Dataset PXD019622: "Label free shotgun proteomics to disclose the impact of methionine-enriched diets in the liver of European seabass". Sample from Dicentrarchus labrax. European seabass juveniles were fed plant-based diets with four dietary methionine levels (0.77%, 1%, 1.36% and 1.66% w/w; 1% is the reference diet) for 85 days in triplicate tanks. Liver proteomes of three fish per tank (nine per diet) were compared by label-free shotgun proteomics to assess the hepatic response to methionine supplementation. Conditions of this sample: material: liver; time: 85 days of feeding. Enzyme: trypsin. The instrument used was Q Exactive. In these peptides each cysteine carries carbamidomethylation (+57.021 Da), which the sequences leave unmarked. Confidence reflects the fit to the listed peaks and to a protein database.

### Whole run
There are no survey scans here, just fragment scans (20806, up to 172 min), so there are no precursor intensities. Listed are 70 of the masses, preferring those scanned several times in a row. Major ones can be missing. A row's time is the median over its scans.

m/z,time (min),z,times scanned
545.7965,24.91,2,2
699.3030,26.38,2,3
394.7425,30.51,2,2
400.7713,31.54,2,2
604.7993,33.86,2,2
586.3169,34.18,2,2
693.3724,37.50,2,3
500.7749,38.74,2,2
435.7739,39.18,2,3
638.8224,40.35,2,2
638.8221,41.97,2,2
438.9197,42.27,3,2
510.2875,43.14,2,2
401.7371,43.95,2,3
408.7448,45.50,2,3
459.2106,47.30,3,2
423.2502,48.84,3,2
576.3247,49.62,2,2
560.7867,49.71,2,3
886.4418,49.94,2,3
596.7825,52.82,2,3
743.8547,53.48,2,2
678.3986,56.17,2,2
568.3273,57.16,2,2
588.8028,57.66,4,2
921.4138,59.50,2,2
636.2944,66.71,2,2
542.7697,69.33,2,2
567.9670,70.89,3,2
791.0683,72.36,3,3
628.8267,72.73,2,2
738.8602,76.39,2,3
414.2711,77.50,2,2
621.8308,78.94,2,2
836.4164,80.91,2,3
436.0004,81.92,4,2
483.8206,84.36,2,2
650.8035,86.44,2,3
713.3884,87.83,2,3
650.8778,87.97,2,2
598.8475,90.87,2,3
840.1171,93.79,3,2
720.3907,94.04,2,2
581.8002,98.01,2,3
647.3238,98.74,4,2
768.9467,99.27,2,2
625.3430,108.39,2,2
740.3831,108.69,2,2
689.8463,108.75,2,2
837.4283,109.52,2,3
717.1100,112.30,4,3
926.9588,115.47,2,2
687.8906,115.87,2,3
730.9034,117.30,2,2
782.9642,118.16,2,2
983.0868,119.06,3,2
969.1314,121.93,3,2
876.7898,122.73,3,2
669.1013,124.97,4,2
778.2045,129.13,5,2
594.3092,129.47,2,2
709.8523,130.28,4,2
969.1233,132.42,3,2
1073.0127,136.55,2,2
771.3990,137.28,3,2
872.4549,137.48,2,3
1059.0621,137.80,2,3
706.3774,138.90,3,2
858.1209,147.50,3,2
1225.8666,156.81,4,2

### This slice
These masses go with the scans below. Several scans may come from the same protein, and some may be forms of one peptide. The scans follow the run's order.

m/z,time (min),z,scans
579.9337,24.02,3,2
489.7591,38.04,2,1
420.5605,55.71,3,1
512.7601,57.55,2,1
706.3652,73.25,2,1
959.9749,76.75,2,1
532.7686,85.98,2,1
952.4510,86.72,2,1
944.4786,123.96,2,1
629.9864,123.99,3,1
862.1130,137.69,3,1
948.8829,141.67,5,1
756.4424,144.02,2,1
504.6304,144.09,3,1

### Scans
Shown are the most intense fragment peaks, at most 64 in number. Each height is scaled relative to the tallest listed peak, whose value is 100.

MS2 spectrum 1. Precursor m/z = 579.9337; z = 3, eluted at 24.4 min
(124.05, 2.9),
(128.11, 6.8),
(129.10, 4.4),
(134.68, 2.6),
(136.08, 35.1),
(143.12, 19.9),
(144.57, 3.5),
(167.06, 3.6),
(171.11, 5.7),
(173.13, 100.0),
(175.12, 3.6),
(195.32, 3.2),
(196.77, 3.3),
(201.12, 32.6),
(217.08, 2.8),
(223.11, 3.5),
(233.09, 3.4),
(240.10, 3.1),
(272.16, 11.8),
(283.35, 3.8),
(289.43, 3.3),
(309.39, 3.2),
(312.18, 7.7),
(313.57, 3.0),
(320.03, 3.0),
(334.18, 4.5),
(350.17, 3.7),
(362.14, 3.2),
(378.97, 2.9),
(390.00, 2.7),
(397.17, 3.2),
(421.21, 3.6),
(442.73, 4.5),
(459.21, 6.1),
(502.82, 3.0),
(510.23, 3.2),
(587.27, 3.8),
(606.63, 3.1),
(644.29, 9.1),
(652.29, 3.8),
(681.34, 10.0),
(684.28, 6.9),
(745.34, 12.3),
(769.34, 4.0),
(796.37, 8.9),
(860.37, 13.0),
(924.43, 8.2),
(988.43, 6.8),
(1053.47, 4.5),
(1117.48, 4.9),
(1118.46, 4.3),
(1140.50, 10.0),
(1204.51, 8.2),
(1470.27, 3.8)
Fragment ions:
mz,ion
175.12,y1
312.18,y2
459.21,y3
587.27,y4
644.29,y5
745.34,y6
860.37,y7
988.43,y8
1117.48,y9
1204.51,y10
684.28,y11(2+)
769.34,y13(2+)
201.12,b2
272.16,b3
681.34,y6-64
796.37,y7-64
924.43,y8-64
1053.47,y9-64
1140.50,y10-64
652.29,y11-64(2+)
173.13,a2
143.12,VA-28 internal
171.11,VA internal
217.08,SE internal
334.18,AVY internal
350.17,VYS internal
421.21,AVYS internal
136.08,Imm-Y
Top candidate: TVAVYSEQDTGQM[Oxidation]HR
Confidence: confident, 99%
Alternatives: none
Source protein: Pyruvate carboxylase (LOC127379184, A0A8C4HME9)

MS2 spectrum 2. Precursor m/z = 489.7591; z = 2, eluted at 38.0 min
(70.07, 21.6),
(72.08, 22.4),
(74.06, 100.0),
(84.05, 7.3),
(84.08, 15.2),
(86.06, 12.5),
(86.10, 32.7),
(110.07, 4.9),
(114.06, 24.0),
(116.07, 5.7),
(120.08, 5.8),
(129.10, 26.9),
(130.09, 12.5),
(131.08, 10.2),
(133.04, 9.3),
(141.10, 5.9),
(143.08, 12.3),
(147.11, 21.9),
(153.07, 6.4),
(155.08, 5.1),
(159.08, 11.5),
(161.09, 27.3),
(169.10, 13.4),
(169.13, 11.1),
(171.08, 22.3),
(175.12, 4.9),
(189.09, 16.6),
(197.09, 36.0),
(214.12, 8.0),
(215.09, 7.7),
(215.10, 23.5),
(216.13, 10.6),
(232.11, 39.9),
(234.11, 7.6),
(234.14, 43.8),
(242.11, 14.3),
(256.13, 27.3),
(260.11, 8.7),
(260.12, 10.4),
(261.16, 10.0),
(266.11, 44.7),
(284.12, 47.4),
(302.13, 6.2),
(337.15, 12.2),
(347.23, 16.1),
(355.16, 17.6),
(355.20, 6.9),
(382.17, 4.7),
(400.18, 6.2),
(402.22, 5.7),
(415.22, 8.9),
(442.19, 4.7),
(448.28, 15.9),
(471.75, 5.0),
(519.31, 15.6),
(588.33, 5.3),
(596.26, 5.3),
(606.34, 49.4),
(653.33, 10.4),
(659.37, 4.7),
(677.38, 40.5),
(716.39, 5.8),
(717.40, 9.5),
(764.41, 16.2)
Fragment ions:
mz,ion
147.11,y1
234.14,y2
347.23,y3
448.28,y4
519.31,y5
606.34,y6
677.38,y7
764.41,y8
114.06,b1
215.10,b2
302.13,b3
129.10,y1-18
130.09,y1-17
216.13,y2-18
588.33,y6-18
659.37,y7-18
197.09,b2-18
284.12,b3-18
355.16,b4-18
442.19,b5-18
86.06,a1
131.08,SA-28 internal
159.08,SA internal
161.09,TS-28 internal
171.08,TS-18 internal
189.09,TS internal
242.11,TSA-18 internal
260.12,TSA internal
74.06,Imm-T
84.08,Imm-K-17
86.10,Imm-L/I
Top candidate: [Acetyl]-ATSASATLSK
Confidence: confident, 99%
Alternatives: none
Source protein: Glutamine synthetase (glula, A0A8C4GEC9)

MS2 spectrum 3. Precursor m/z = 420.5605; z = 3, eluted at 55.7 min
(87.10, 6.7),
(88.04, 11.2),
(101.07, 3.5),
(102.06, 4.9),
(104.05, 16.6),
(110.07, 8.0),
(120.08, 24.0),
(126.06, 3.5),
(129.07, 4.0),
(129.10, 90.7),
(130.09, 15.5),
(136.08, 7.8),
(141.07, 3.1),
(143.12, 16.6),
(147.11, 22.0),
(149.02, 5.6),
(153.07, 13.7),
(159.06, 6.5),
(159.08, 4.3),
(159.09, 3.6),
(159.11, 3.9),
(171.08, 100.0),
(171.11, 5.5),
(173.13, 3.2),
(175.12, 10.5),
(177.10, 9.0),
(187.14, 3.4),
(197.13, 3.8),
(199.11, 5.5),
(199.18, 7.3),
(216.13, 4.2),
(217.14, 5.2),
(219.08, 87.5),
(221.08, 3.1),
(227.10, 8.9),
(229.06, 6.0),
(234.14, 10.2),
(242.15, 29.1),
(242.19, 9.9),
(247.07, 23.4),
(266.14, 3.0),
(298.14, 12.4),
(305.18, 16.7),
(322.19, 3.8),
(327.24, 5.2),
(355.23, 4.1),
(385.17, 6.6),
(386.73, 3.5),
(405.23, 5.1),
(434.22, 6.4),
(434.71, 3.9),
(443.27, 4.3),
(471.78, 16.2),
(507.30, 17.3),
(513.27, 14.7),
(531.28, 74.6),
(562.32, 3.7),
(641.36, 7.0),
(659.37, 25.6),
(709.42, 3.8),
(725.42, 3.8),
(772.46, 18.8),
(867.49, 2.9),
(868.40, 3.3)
Fragment ions:
mz,ion
147.11,y1
234.14,y2
305.18,y3
434.22,y4
531.28,y5
266.14,y5(2+)
659.37,y6
772.46,y7
386.73,y7(2+)
443.27,y8(2+)
471.78,y9(2+)
507.30,y10(2+)
247.07,b2
129.10,y1-18
130.09,y1-17
216.13,y2-18
513.27,y5-18
641.36,y6-18
229.06,b2-18
88.04,a1
219.08,a2
101.07,AG-28 internal
129.07,AG internal
141.07,AS-18 internal
143.12,GL-28 internal
159.08,AS internal
171.11,GL internal
199.11,PE-28 internal
227.10,PE internal
242.15,AGL internal
242.19,LK internal
298.14,PEA internal
355.23,AGLL internal
385.17,PEAS internal
102.06,Imm-E
104.05,Imm-M
Top candidate: DMAGLLKPEASK
Confidence: confident, 99%
Alternatives: none
Source protein: Pyruvate carboxylase (LOC127379184, A0A8C4HME9)

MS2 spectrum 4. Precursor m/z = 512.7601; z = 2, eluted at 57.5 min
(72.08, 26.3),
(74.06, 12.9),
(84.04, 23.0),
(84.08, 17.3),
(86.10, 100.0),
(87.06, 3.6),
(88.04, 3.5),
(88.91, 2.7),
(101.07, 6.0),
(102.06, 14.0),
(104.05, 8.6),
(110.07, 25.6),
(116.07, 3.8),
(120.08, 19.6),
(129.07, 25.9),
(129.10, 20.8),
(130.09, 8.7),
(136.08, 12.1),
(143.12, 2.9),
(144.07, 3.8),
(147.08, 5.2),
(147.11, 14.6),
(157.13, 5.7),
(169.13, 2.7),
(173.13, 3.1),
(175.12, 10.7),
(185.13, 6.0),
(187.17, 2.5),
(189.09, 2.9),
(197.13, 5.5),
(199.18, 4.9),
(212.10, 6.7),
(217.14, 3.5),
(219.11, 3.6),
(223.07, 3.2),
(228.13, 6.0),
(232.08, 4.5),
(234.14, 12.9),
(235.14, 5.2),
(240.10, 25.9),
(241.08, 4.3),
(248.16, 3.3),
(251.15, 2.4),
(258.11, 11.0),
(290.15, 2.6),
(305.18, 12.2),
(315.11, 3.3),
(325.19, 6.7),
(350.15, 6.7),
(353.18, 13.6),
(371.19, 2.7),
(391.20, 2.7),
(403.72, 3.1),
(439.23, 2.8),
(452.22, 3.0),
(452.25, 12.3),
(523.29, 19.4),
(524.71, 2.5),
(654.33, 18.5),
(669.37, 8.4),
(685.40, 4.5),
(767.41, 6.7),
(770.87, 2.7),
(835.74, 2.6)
Fragment ions:
mz,ion
147.11,y1
234.14,y2
305.18,y3
452.25,y4
523.29,y5
654.33,y6
767.41,y7
258.11,b2
371.19,b3
129.10,y1-18
130.09,y1-17
439.23,y8-18(2+)
240.10,b2-18
241.08,b2-17
353.18,b3-18
102.06,a1
219.11,AF internal
290.15,AFA internal
350.15,MAF internal
84.04,Imm-E-18
84.08,Imm-K-17
86.10,Imm-L/I
101.07,Imm-Q
104.05,Imm-M
120.08,Imm-F
Top candidate: EQIMAFASK
Confidence: confident, 99%
Alternatives: none
Source protein: Ubiquinone biosynthesis monooxygenase COQ6, mitochondrial (COQ6, A0A8C4F4T4)

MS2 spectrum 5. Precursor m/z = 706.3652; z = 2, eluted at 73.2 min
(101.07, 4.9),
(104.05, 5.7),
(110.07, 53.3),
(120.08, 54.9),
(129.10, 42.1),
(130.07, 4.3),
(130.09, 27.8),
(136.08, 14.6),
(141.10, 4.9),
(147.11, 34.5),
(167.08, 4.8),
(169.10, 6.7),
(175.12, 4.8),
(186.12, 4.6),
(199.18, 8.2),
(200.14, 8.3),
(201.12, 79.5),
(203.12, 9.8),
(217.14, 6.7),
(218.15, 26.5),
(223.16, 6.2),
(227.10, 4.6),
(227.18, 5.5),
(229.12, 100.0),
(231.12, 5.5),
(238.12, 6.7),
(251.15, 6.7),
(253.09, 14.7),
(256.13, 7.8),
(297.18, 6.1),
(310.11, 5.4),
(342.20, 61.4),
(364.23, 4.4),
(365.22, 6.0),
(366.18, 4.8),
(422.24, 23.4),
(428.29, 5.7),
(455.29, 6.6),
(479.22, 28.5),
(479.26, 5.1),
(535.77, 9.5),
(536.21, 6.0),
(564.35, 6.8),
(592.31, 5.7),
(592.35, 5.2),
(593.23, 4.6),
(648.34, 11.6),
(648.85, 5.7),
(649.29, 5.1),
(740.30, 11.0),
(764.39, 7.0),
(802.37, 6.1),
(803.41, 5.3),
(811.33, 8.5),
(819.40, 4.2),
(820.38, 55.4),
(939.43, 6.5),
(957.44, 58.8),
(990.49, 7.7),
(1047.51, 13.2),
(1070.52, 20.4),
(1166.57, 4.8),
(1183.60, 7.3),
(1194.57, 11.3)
Fragment ions:
mz,ion
147.11,y1
218.15,y2
365.22,y3
422.24,y4
648.34,y6
820.38,y8
957.44,y9
479.22,y9(2+)
1070.52,y10
535.77,y10(2+)
1183.60,y11
592.31,y11(2+)
648.85,y12(2+)
229.12,b2
342.20,b3
455.29,b4
592.35,b5
764.39,b7
990.49,b9
1047.51,b10
1194.57,b11
129.10,y1-18
130.09,y1-17
200.14,y2-18
802.37,y8-18
939.43,y9-18
1166.57,y11-17
201.12,a2
564.35,a5
199.18,IL-28 internal
223.16,LH-28 internal
227.10,PE internal
227.18,IL internal
251.15,LH internal
253.09,HD internal
310.11,HDG internal
364.23,LLH internal
366.18,LHD internal
479.26,LLHD internal
110.07,Imm-H
120.08,Imm-F
Top candidate: DILLHDGPEGFAK
Confidence: confident, 99%
Alternatives: none
Source protein: Pyruvate carboxylase (LOC127379184, A0A8C4HME9)

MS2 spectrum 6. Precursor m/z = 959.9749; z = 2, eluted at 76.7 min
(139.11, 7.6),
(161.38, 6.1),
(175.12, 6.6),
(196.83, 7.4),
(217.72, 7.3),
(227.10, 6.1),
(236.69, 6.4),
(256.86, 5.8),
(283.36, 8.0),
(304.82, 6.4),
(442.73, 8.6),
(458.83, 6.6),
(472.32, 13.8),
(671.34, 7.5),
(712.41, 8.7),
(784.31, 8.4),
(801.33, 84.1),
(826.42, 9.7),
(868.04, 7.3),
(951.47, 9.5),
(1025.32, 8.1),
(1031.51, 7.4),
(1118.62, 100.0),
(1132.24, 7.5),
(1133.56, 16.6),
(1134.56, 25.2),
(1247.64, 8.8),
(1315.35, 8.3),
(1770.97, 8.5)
Fragment ions:
mz,ion
175.12,y1
472.32,y4
1118.62,y10
801.33,b7
784.31,b7-17
951.47,p-17(2+)
Top candidate: RPSANCDPYGVTEALIR
Confidence: possible, 60%
Alternatives: none
Source protein: Glutamine synthetase (glula, A0A8C4GEC9), if the peptide is right

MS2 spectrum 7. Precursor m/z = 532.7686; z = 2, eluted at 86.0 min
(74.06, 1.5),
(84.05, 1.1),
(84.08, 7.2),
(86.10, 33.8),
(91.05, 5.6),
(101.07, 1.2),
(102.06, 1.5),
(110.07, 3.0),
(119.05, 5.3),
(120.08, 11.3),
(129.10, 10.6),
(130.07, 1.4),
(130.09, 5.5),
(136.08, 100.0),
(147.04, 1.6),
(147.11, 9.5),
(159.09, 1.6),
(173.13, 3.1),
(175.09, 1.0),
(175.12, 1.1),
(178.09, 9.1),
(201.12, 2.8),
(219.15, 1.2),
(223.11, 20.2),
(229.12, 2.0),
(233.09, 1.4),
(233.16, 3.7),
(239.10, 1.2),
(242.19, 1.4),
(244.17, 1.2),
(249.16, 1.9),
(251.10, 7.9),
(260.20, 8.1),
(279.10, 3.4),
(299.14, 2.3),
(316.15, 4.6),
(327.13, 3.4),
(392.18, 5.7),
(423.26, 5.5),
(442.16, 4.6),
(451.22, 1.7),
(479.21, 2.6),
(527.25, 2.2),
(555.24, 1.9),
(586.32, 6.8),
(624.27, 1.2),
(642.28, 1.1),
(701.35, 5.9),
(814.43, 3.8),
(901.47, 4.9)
Fragment ions:
mz,ion
147.11,y1
260.20,y2
423.26,y3
586.32,y4
701.35,y5
814.43,y6
901.47,y7
251.10,b2
479.21,b4
642.28,b5
129.10,y1-18
130.09,y1-17
242.19,y2-18
233.09,b2-18
624.27,b5-18
223.11,a2
451.22,a4
173.13,SL-28 internal
201.12,SL internal
229.12,LD internal
279.10,DY internal
299.14,YY-28 internal
316.15,SLD internal
327.13,YY internal
392.18,LDY internal
442.16,DYY internal
555.24,LDYY internal
84.08,Imm-K-17
86.10,Imm-L/I
136.08,Imm-Y
Top candidate: YSLDYYLK
Confidence: confident, 99%
Alternatives: none
Source protein: Pyruvate carboxylase (LOC127379184, A0A8C4HME9)

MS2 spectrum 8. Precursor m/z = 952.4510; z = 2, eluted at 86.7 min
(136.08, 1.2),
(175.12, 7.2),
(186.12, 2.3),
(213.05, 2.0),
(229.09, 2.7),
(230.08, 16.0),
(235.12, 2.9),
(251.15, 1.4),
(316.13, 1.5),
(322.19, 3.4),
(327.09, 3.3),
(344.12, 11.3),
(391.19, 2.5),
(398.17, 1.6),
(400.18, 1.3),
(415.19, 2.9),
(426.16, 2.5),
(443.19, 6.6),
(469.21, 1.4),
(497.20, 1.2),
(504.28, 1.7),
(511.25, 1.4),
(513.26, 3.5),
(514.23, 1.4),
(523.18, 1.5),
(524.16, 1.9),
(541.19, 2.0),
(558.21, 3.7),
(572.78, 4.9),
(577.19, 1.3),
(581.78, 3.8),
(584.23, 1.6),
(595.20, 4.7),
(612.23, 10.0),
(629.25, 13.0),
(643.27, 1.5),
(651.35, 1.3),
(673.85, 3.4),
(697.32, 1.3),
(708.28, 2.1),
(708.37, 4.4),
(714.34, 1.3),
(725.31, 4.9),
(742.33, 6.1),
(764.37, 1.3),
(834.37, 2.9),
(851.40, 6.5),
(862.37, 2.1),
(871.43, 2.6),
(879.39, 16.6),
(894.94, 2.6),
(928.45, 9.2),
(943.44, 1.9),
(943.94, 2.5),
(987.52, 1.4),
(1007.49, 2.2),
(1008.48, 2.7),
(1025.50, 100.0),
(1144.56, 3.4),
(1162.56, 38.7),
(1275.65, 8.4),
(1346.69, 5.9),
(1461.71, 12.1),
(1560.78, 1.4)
Fragment ions:
mz,ion
175.12,y1
391.19,y3
504.28,y4
651.35,y5
708.37,y6
871.43,y7
928.45,y8
1025.50,y9
513.26,y9(2+)
1162.56,y10
581.78,y10(2+)
1275.65,y11
1346.69,y12
673.85,y12(2+)
1461.71,y13
1560.78,y14
894.94,y16(2+)
230.08,b2
344.12,b3
443.19,b4
558.21,b5
629.25,b6
742.33,b7
879.39,b8
1007.49,y9-18
1008.48,y9-17
1144.56,y10-18
572.78,y10-18(2+)
213.05,b2-17
327.09,b3-17
426.16,b4-17
541.19,b5-17
612.23,b6-17
725.31,b7-17
862.37,b8-17
316.13,a3
415.19,a4
714.34,a7
851.40,a8
943.44,p-18(2+)
943.94,p-17(2+)
229.09,NN internal
235.12,HP internal
251.15,IH internal
322.19,AIH internal
400.18,NVDA internal
136.08,Imm-Y
Top candidate: DNNVDAIHPGYGFLSER
Confidence: confident, 99%
Alternatives: none
Source protein: Pyruvate carboxylase (LOC127379184, A0A8C4HME9)

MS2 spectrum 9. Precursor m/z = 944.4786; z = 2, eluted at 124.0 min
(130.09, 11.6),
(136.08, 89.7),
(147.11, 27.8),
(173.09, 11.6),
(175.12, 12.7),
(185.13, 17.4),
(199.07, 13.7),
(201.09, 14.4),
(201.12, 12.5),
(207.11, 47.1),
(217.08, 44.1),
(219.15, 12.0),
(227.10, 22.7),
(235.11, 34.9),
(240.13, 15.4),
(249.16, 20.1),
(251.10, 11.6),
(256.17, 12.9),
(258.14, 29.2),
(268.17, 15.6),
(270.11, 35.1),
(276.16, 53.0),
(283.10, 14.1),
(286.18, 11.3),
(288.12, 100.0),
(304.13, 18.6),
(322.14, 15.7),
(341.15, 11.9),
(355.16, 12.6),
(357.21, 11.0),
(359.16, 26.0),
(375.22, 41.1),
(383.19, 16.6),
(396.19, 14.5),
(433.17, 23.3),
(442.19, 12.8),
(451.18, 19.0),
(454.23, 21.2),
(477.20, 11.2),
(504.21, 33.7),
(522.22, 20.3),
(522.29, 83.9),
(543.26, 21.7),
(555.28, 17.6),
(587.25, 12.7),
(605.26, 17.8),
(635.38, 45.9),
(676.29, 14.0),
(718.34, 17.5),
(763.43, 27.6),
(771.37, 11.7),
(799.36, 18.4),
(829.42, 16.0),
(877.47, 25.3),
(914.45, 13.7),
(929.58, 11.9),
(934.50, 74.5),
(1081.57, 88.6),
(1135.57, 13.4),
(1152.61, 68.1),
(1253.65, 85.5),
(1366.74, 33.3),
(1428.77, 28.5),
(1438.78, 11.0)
Fragment ions:
mz,ion
147.11,y1
276.16,y2
375.22,y3
522.29,y4
635.38,y5
763.43,y7
877.47,y8
934.50,y9
1081.57,y10
1152.61,y11
1253.65,y12
1366.74,y13
235.11,b2
322.14,b3
451.18,b4
522.22,b5
130.09,y1-17
258.14,y2-18
357.21,y3-18
1135.57,y11-17
304.13,b3-18
433.17,b4-18
504.21,b5-18
718.34,b7-18
207.11,a2
173.09,TA internal
185.13,AL internal
199.07,SE-18 internal
201.09,EA internal
217.08,SE internal
251.10,YS internal
268.17,ALT-18 internal
270.11,SEA-18 internal
286.18,ALT internal
288.12,SEA internal
136.08,Imm-Y
Top candidate: AYSEALTAFGNGALFVEK
Confidence: confident, 99%
Alternatives: none
Source protein: Pyruvate carboxylase (LOC127379184, A0A8C4HME9)

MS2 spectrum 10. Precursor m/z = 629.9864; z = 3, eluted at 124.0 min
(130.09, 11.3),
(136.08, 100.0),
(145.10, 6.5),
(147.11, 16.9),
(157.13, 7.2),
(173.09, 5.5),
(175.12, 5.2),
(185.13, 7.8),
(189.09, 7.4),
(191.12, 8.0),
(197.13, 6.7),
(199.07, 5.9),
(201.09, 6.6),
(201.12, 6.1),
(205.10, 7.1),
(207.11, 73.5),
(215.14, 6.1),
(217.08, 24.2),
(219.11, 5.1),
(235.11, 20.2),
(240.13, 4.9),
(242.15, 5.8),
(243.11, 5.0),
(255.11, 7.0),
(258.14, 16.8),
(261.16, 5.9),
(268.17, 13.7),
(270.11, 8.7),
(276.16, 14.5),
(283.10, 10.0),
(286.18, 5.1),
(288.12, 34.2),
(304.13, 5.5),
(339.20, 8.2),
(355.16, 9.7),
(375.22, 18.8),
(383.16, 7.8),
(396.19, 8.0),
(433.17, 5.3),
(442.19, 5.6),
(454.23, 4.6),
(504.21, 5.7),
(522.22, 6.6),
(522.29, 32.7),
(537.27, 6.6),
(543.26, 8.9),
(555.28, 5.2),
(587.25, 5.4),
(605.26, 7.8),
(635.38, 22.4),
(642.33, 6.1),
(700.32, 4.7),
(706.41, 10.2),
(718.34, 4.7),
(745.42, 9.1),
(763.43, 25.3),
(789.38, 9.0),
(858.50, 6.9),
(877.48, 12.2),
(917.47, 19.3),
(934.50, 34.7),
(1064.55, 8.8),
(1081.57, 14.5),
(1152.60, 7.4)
The same neutral mass as scan 9, in a different charge state and at about the same time. Recurring here: scan 9's y3, y4, y5, y7, y8, y9, y10 and y11.
Fragment ions:
mz,ion
147.11,y1
276.16,y2
375.22,y3
522.29,y4
635.38,y5
706.41,y6
763.43,y7
877.48,y8
934.50,y9
1081.57,y10
1152.60,y11
235.11,b2
522.22,b5
130.09,y1-17
258.14,y2-18
745.42,y7-18
917.47,y9-17
1064.55,y10-17
304.13,b3-18
433.17,b4-18
504.21,b5-18
718.34,b7-18
789.38,b8-18
207.11,a2
145.10,TA-28 internal
157.13,AL-28 internal
173.09,TA internal
185.13,AL internal
189.09,SE-28 internal
191.12,AF-28 internal
197.13,LT-18 internal
199.07,SE-18 internal
201.09,EA internal
205.10,FG internal
215.14,LT internal
217.08,SE internal
219.11,AF internal
242.15,GAL internal
243.11,NGA internal
261.16,LF internal
268.17,ALT-18 internal
270.11,SEA-18 internal
286.18,ALT internal
288.12,SEA internal
136.08,Imm-Y
Top candidate: AYSEALTAFGNGALFVEK
Confidence: confident, 99%
Alternatives: none
Source protein: Pyruvate carboxylase (LOC127379184, A0A8C4HME9)

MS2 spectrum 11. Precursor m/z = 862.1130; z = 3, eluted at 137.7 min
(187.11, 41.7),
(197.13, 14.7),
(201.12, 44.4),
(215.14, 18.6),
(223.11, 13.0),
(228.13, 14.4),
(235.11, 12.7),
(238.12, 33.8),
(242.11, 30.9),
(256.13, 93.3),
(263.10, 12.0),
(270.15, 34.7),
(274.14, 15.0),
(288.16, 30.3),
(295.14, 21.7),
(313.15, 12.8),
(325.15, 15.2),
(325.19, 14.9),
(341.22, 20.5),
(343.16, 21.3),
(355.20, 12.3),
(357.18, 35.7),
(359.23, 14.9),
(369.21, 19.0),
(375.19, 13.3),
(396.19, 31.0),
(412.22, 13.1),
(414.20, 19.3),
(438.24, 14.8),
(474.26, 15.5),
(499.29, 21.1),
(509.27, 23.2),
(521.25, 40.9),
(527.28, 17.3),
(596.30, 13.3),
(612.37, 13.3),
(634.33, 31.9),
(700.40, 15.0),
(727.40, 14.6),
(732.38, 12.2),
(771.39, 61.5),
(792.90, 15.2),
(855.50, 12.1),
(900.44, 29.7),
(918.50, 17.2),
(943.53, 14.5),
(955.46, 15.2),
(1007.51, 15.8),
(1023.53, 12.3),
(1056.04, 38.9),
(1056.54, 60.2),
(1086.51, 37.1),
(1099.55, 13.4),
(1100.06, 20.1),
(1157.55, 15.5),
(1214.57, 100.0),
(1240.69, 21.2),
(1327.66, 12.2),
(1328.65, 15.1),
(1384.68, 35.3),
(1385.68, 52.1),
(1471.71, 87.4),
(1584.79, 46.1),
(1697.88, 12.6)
Fragment ions:
mz,ion
521.25,y4
634.33,y5
771.39,y6
900.44,y7
1086.51,y8
1157.55,y9
1214.57,y10
1327.66,y11
1384.68,y12
1471.71,y13
1584.79,y14
792.90,y14(2+)
1697.88,y15
1007.51,y19(2+)
1056.04,y20(2+)
1099.55,y21(2+)
187.11,b2
274.14,b3
474.26,b5
256.13,b3-18
369.21,b4-18
1023.53,b21-18(2+)
197.13,TL-18 internal
201.12,SI internal
215.14,TL internal
228.13,GIG internal
242.11,SPG internal
270.15,SSI-18 internal
288.16,SSI internal
313.15,PGSA internal
355.20,ISPG internal
375.19,SSIS internal
414.20,PGSAT internal
527.28,PGSATL internal
1056.54,y20(2+) iso1
1100.06,y21(2+) iso1
1328.65,y11 iso1
1385.68,y12 iso1
Top candidate: VSSISPGSATLLSGIGAWEHITNMR
Confidence: confident, 99%
Alternatives: none
Source protein: Ubiquinone biosynthesis monooxygenase COQ6, mitochondrial (COQ6, A0A8C4F4T4)

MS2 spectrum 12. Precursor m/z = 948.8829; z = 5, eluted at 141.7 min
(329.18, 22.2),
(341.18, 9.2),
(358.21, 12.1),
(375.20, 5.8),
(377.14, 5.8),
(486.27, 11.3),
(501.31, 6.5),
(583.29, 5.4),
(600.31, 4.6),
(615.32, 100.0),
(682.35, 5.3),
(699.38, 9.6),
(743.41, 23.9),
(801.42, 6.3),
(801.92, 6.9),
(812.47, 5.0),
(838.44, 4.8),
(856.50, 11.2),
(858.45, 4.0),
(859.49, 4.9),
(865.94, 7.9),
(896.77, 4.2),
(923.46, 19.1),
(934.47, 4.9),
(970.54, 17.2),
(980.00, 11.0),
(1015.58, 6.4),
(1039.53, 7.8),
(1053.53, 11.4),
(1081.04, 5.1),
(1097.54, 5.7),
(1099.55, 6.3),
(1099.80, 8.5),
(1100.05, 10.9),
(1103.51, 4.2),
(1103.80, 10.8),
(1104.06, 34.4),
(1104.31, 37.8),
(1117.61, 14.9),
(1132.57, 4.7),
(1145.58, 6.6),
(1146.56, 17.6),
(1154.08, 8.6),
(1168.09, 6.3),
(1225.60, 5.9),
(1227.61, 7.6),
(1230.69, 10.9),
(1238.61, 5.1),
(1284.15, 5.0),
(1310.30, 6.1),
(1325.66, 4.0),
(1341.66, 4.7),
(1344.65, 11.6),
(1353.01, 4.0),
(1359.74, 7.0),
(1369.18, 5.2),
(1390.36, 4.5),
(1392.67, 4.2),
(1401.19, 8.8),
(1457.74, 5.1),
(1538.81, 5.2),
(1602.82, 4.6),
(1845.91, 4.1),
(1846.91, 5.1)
Fragment ions:
mz,ion
615.32,y5
743.41,y6
856.50,y7
970.54,y8
1117.61,y9
1230.69,y10
1359.74,y11
801.42,y13(2+)
865.94,y14(2+)
1845.91,y15
923.46,y15(2+)
980.00,y16(2+)
1053.53,y17(2+)
1168.09,y19(2+)
1225.60,y20(2+)
1325.66,y22(2+)
1369.18,y23(2+)
1238.61,y31(3+)
329.18,b3
358.21,IPF internal
375.20,LFN internal
486.27,PFLQ internal
600.31,PFLQN internal
699.38,PFLQNV internal
801.92,y13(2+) iso1
1846.91,y15 iso1
Top candidate: TNIPFLQNVLSNHQFLHSTVDTQFIDENQELFNLKPTQNR
Confidence: probable, 90%
Alternatives: none
Source protein: Pyruvate carboxylase (LOC127379184, A0A8C4HME9)

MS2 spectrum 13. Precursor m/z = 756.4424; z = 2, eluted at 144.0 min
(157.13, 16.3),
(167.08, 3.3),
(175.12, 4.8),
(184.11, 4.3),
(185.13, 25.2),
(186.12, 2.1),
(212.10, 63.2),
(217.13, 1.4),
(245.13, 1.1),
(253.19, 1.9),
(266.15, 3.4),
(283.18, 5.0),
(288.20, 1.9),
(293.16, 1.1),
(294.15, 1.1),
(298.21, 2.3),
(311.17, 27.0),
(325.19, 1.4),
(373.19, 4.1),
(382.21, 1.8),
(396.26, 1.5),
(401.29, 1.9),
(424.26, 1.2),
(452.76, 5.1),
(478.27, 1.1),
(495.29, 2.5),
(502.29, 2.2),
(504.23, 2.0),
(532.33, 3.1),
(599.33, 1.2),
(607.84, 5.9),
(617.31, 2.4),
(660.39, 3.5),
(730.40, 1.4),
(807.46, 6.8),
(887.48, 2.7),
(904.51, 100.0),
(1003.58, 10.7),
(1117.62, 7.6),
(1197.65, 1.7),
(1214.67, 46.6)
Fragment ions:
mz,ion
175.12,y1
288.20,y2
401.29,y3
532.33,y4
660.39,y5
807.46,y6
904.51,y7
452.76,y7(2+)
1003.58,y8
502.29,y8(2+)
1117.62,y9
1214.67,y10
607.84,y10(2+)
185.13,b2
298.21,b3
887.48,y7-17
1197.65,y10-17
599.33,y10-17(2+)
157.13,a2
184.11,PN-28 internal
212.10,PN internal
217.13,PF-28 internal
245.13,PF internal
311.17,PNV internal
325.19,IPN internal
373.19,PFQ internal
424.26,IPNV internal
504.23,PFQM internal
617.31,PFQML internal
730.40,PFQMLL internal
Top candidate: ALIPNVPFQMLLR
Confidence: confident, 99%
Alternatives: none
Source protein: Pyruvate carboxylase (LOC127379184, A0A8C4HME9)

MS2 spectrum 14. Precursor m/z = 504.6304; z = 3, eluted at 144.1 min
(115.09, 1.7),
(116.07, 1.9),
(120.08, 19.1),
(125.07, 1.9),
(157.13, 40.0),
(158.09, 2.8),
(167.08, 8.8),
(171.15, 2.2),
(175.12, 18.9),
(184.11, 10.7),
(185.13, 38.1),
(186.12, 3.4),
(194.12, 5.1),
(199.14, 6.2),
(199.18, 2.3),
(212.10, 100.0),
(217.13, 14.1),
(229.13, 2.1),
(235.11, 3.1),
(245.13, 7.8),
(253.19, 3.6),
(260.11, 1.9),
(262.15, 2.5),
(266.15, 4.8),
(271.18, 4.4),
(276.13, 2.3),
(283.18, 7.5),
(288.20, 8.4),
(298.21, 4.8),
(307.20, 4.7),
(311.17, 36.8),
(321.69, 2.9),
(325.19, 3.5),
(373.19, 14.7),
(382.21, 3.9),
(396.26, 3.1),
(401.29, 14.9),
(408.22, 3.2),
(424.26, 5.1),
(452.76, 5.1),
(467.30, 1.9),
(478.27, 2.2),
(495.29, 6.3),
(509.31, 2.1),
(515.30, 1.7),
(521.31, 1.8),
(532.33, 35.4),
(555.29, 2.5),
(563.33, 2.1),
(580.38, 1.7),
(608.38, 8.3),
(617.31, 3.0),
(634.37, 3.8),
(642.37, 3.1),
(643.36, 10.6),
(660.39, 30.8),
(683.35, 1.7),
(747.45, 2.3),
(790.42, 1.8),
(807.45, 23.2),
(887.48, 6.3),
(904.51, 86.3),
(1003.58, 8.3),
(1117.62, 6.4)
Same neutral mass as scan 13, at another charge and at about the same time. The peaks in common include that scan's y3, y4, y5, y6, y7, y7(2+), y8 and y9.
Fragment ions:
mz,ion
175.12,y1
288.20,y2
401.29,y3
532.33,y4
660.39,y5
807.45,y6
904.51,y7
452.76,y7(2+)
1003.58,y8
1117.62,y9
185.13,b2
298.21,b3
509.31,b5
608.38,b6
158.09,y1-17
271.18,y2-17
515.30,y4-17
643.36,y5-17
790.42,y6-17
887.48,y7-17
157.13,a2
580.38,a6
184.11,PN-28 internal
212.10,PN internal
217.13,PF-28 internal
245.13,PF internal
260.11,QM internal
276.13,FQ internal
311.17,PNV internal
325.19,IPN internal
373.19,PFQ internal
408.22,PNVP internal
424.26,IPNV internal
555.29,PNVPF internal
617.31,PFQML internal
683.35,PNVPFQ internal
120.08,Imm-F
Top candidate: ALIPNVPFQMLLR
Confidence: confident, 99%
Alternatives: none
Source protein: Pyruvate carboxylase (LOC127379184, A0A8C4HME9)

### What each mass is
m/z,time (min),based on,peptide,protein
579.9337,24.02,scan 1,TVAVYSEQDTGQM[Oxidation]HR,Pyruvate carboxylase (A0A8C4HME9)
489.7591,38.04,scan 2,[Acetyl]-ATSASATLSK,glula
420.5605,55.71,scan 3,DMAGLLKPEASK,Pyruvate carboxylase (A0A8C4HME9)
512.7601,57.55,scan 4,EQIMAFASK,COQ6
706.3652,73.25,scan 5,DILLHDGPEGFAK,Pyruvate carboxylase (A0A8C4HME9)
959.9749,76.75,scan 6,RPSANCDPYGVTEALIR (uncertain),"glula, if the peptide is right"
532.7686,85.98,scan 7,YSLDYYLK,Pyruvate carboxylase (A0A8C4HME9)
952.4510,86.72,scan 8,DNNVDAIHPGYGFLSER,Pyruvate carboxylase (A0A8C4HME9)
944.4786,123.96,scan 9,AYSEALTAFGNGALFVEK,Pyruvate carboxylase (A0A8C4HME9)
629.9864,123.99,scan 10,AYSEALTAFGNGALFVEK,Pyruvate carboxylase (A0A8C4HME9)
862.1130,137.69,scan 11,VSSISPGSATLLSGIGAWEHITNMR,COQ6
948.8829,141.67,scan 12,TNIPFLQNVLSNHQFLHSTVDTQFIDENQELFNLKPTQNR,Pyruvate carboxylase (A0A8C4HME9)
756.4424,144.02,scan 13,ALIPNVPFQMLLR,Pyruvate carboxylase (A0A8C4HME9)
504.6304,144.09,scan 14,ALIPNVPFQMLLR,Pyruvate carboxylase (A0A8C4HME9)

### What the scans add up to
- Scans 1, 3, 5, 7, 8, 9, 10, 12, 13 and 14: 8 peptides of Pyruvate carboxylase (LOC127379184, A0A8C4HME9). These scans cover residues 81-95, 126-142, 238-255, 475-514, 561-573, 650-662, 736-743 and 760-771 of its 1197 residues.
- Scans 4 and 11: 2 peptides of Ubiquinone biosynthesis monooxygenase COQ6, mitochondrial (COQ6, A0A8C4F4T4). These scans cover residues 100-124 and 474-482 of its 482 residues.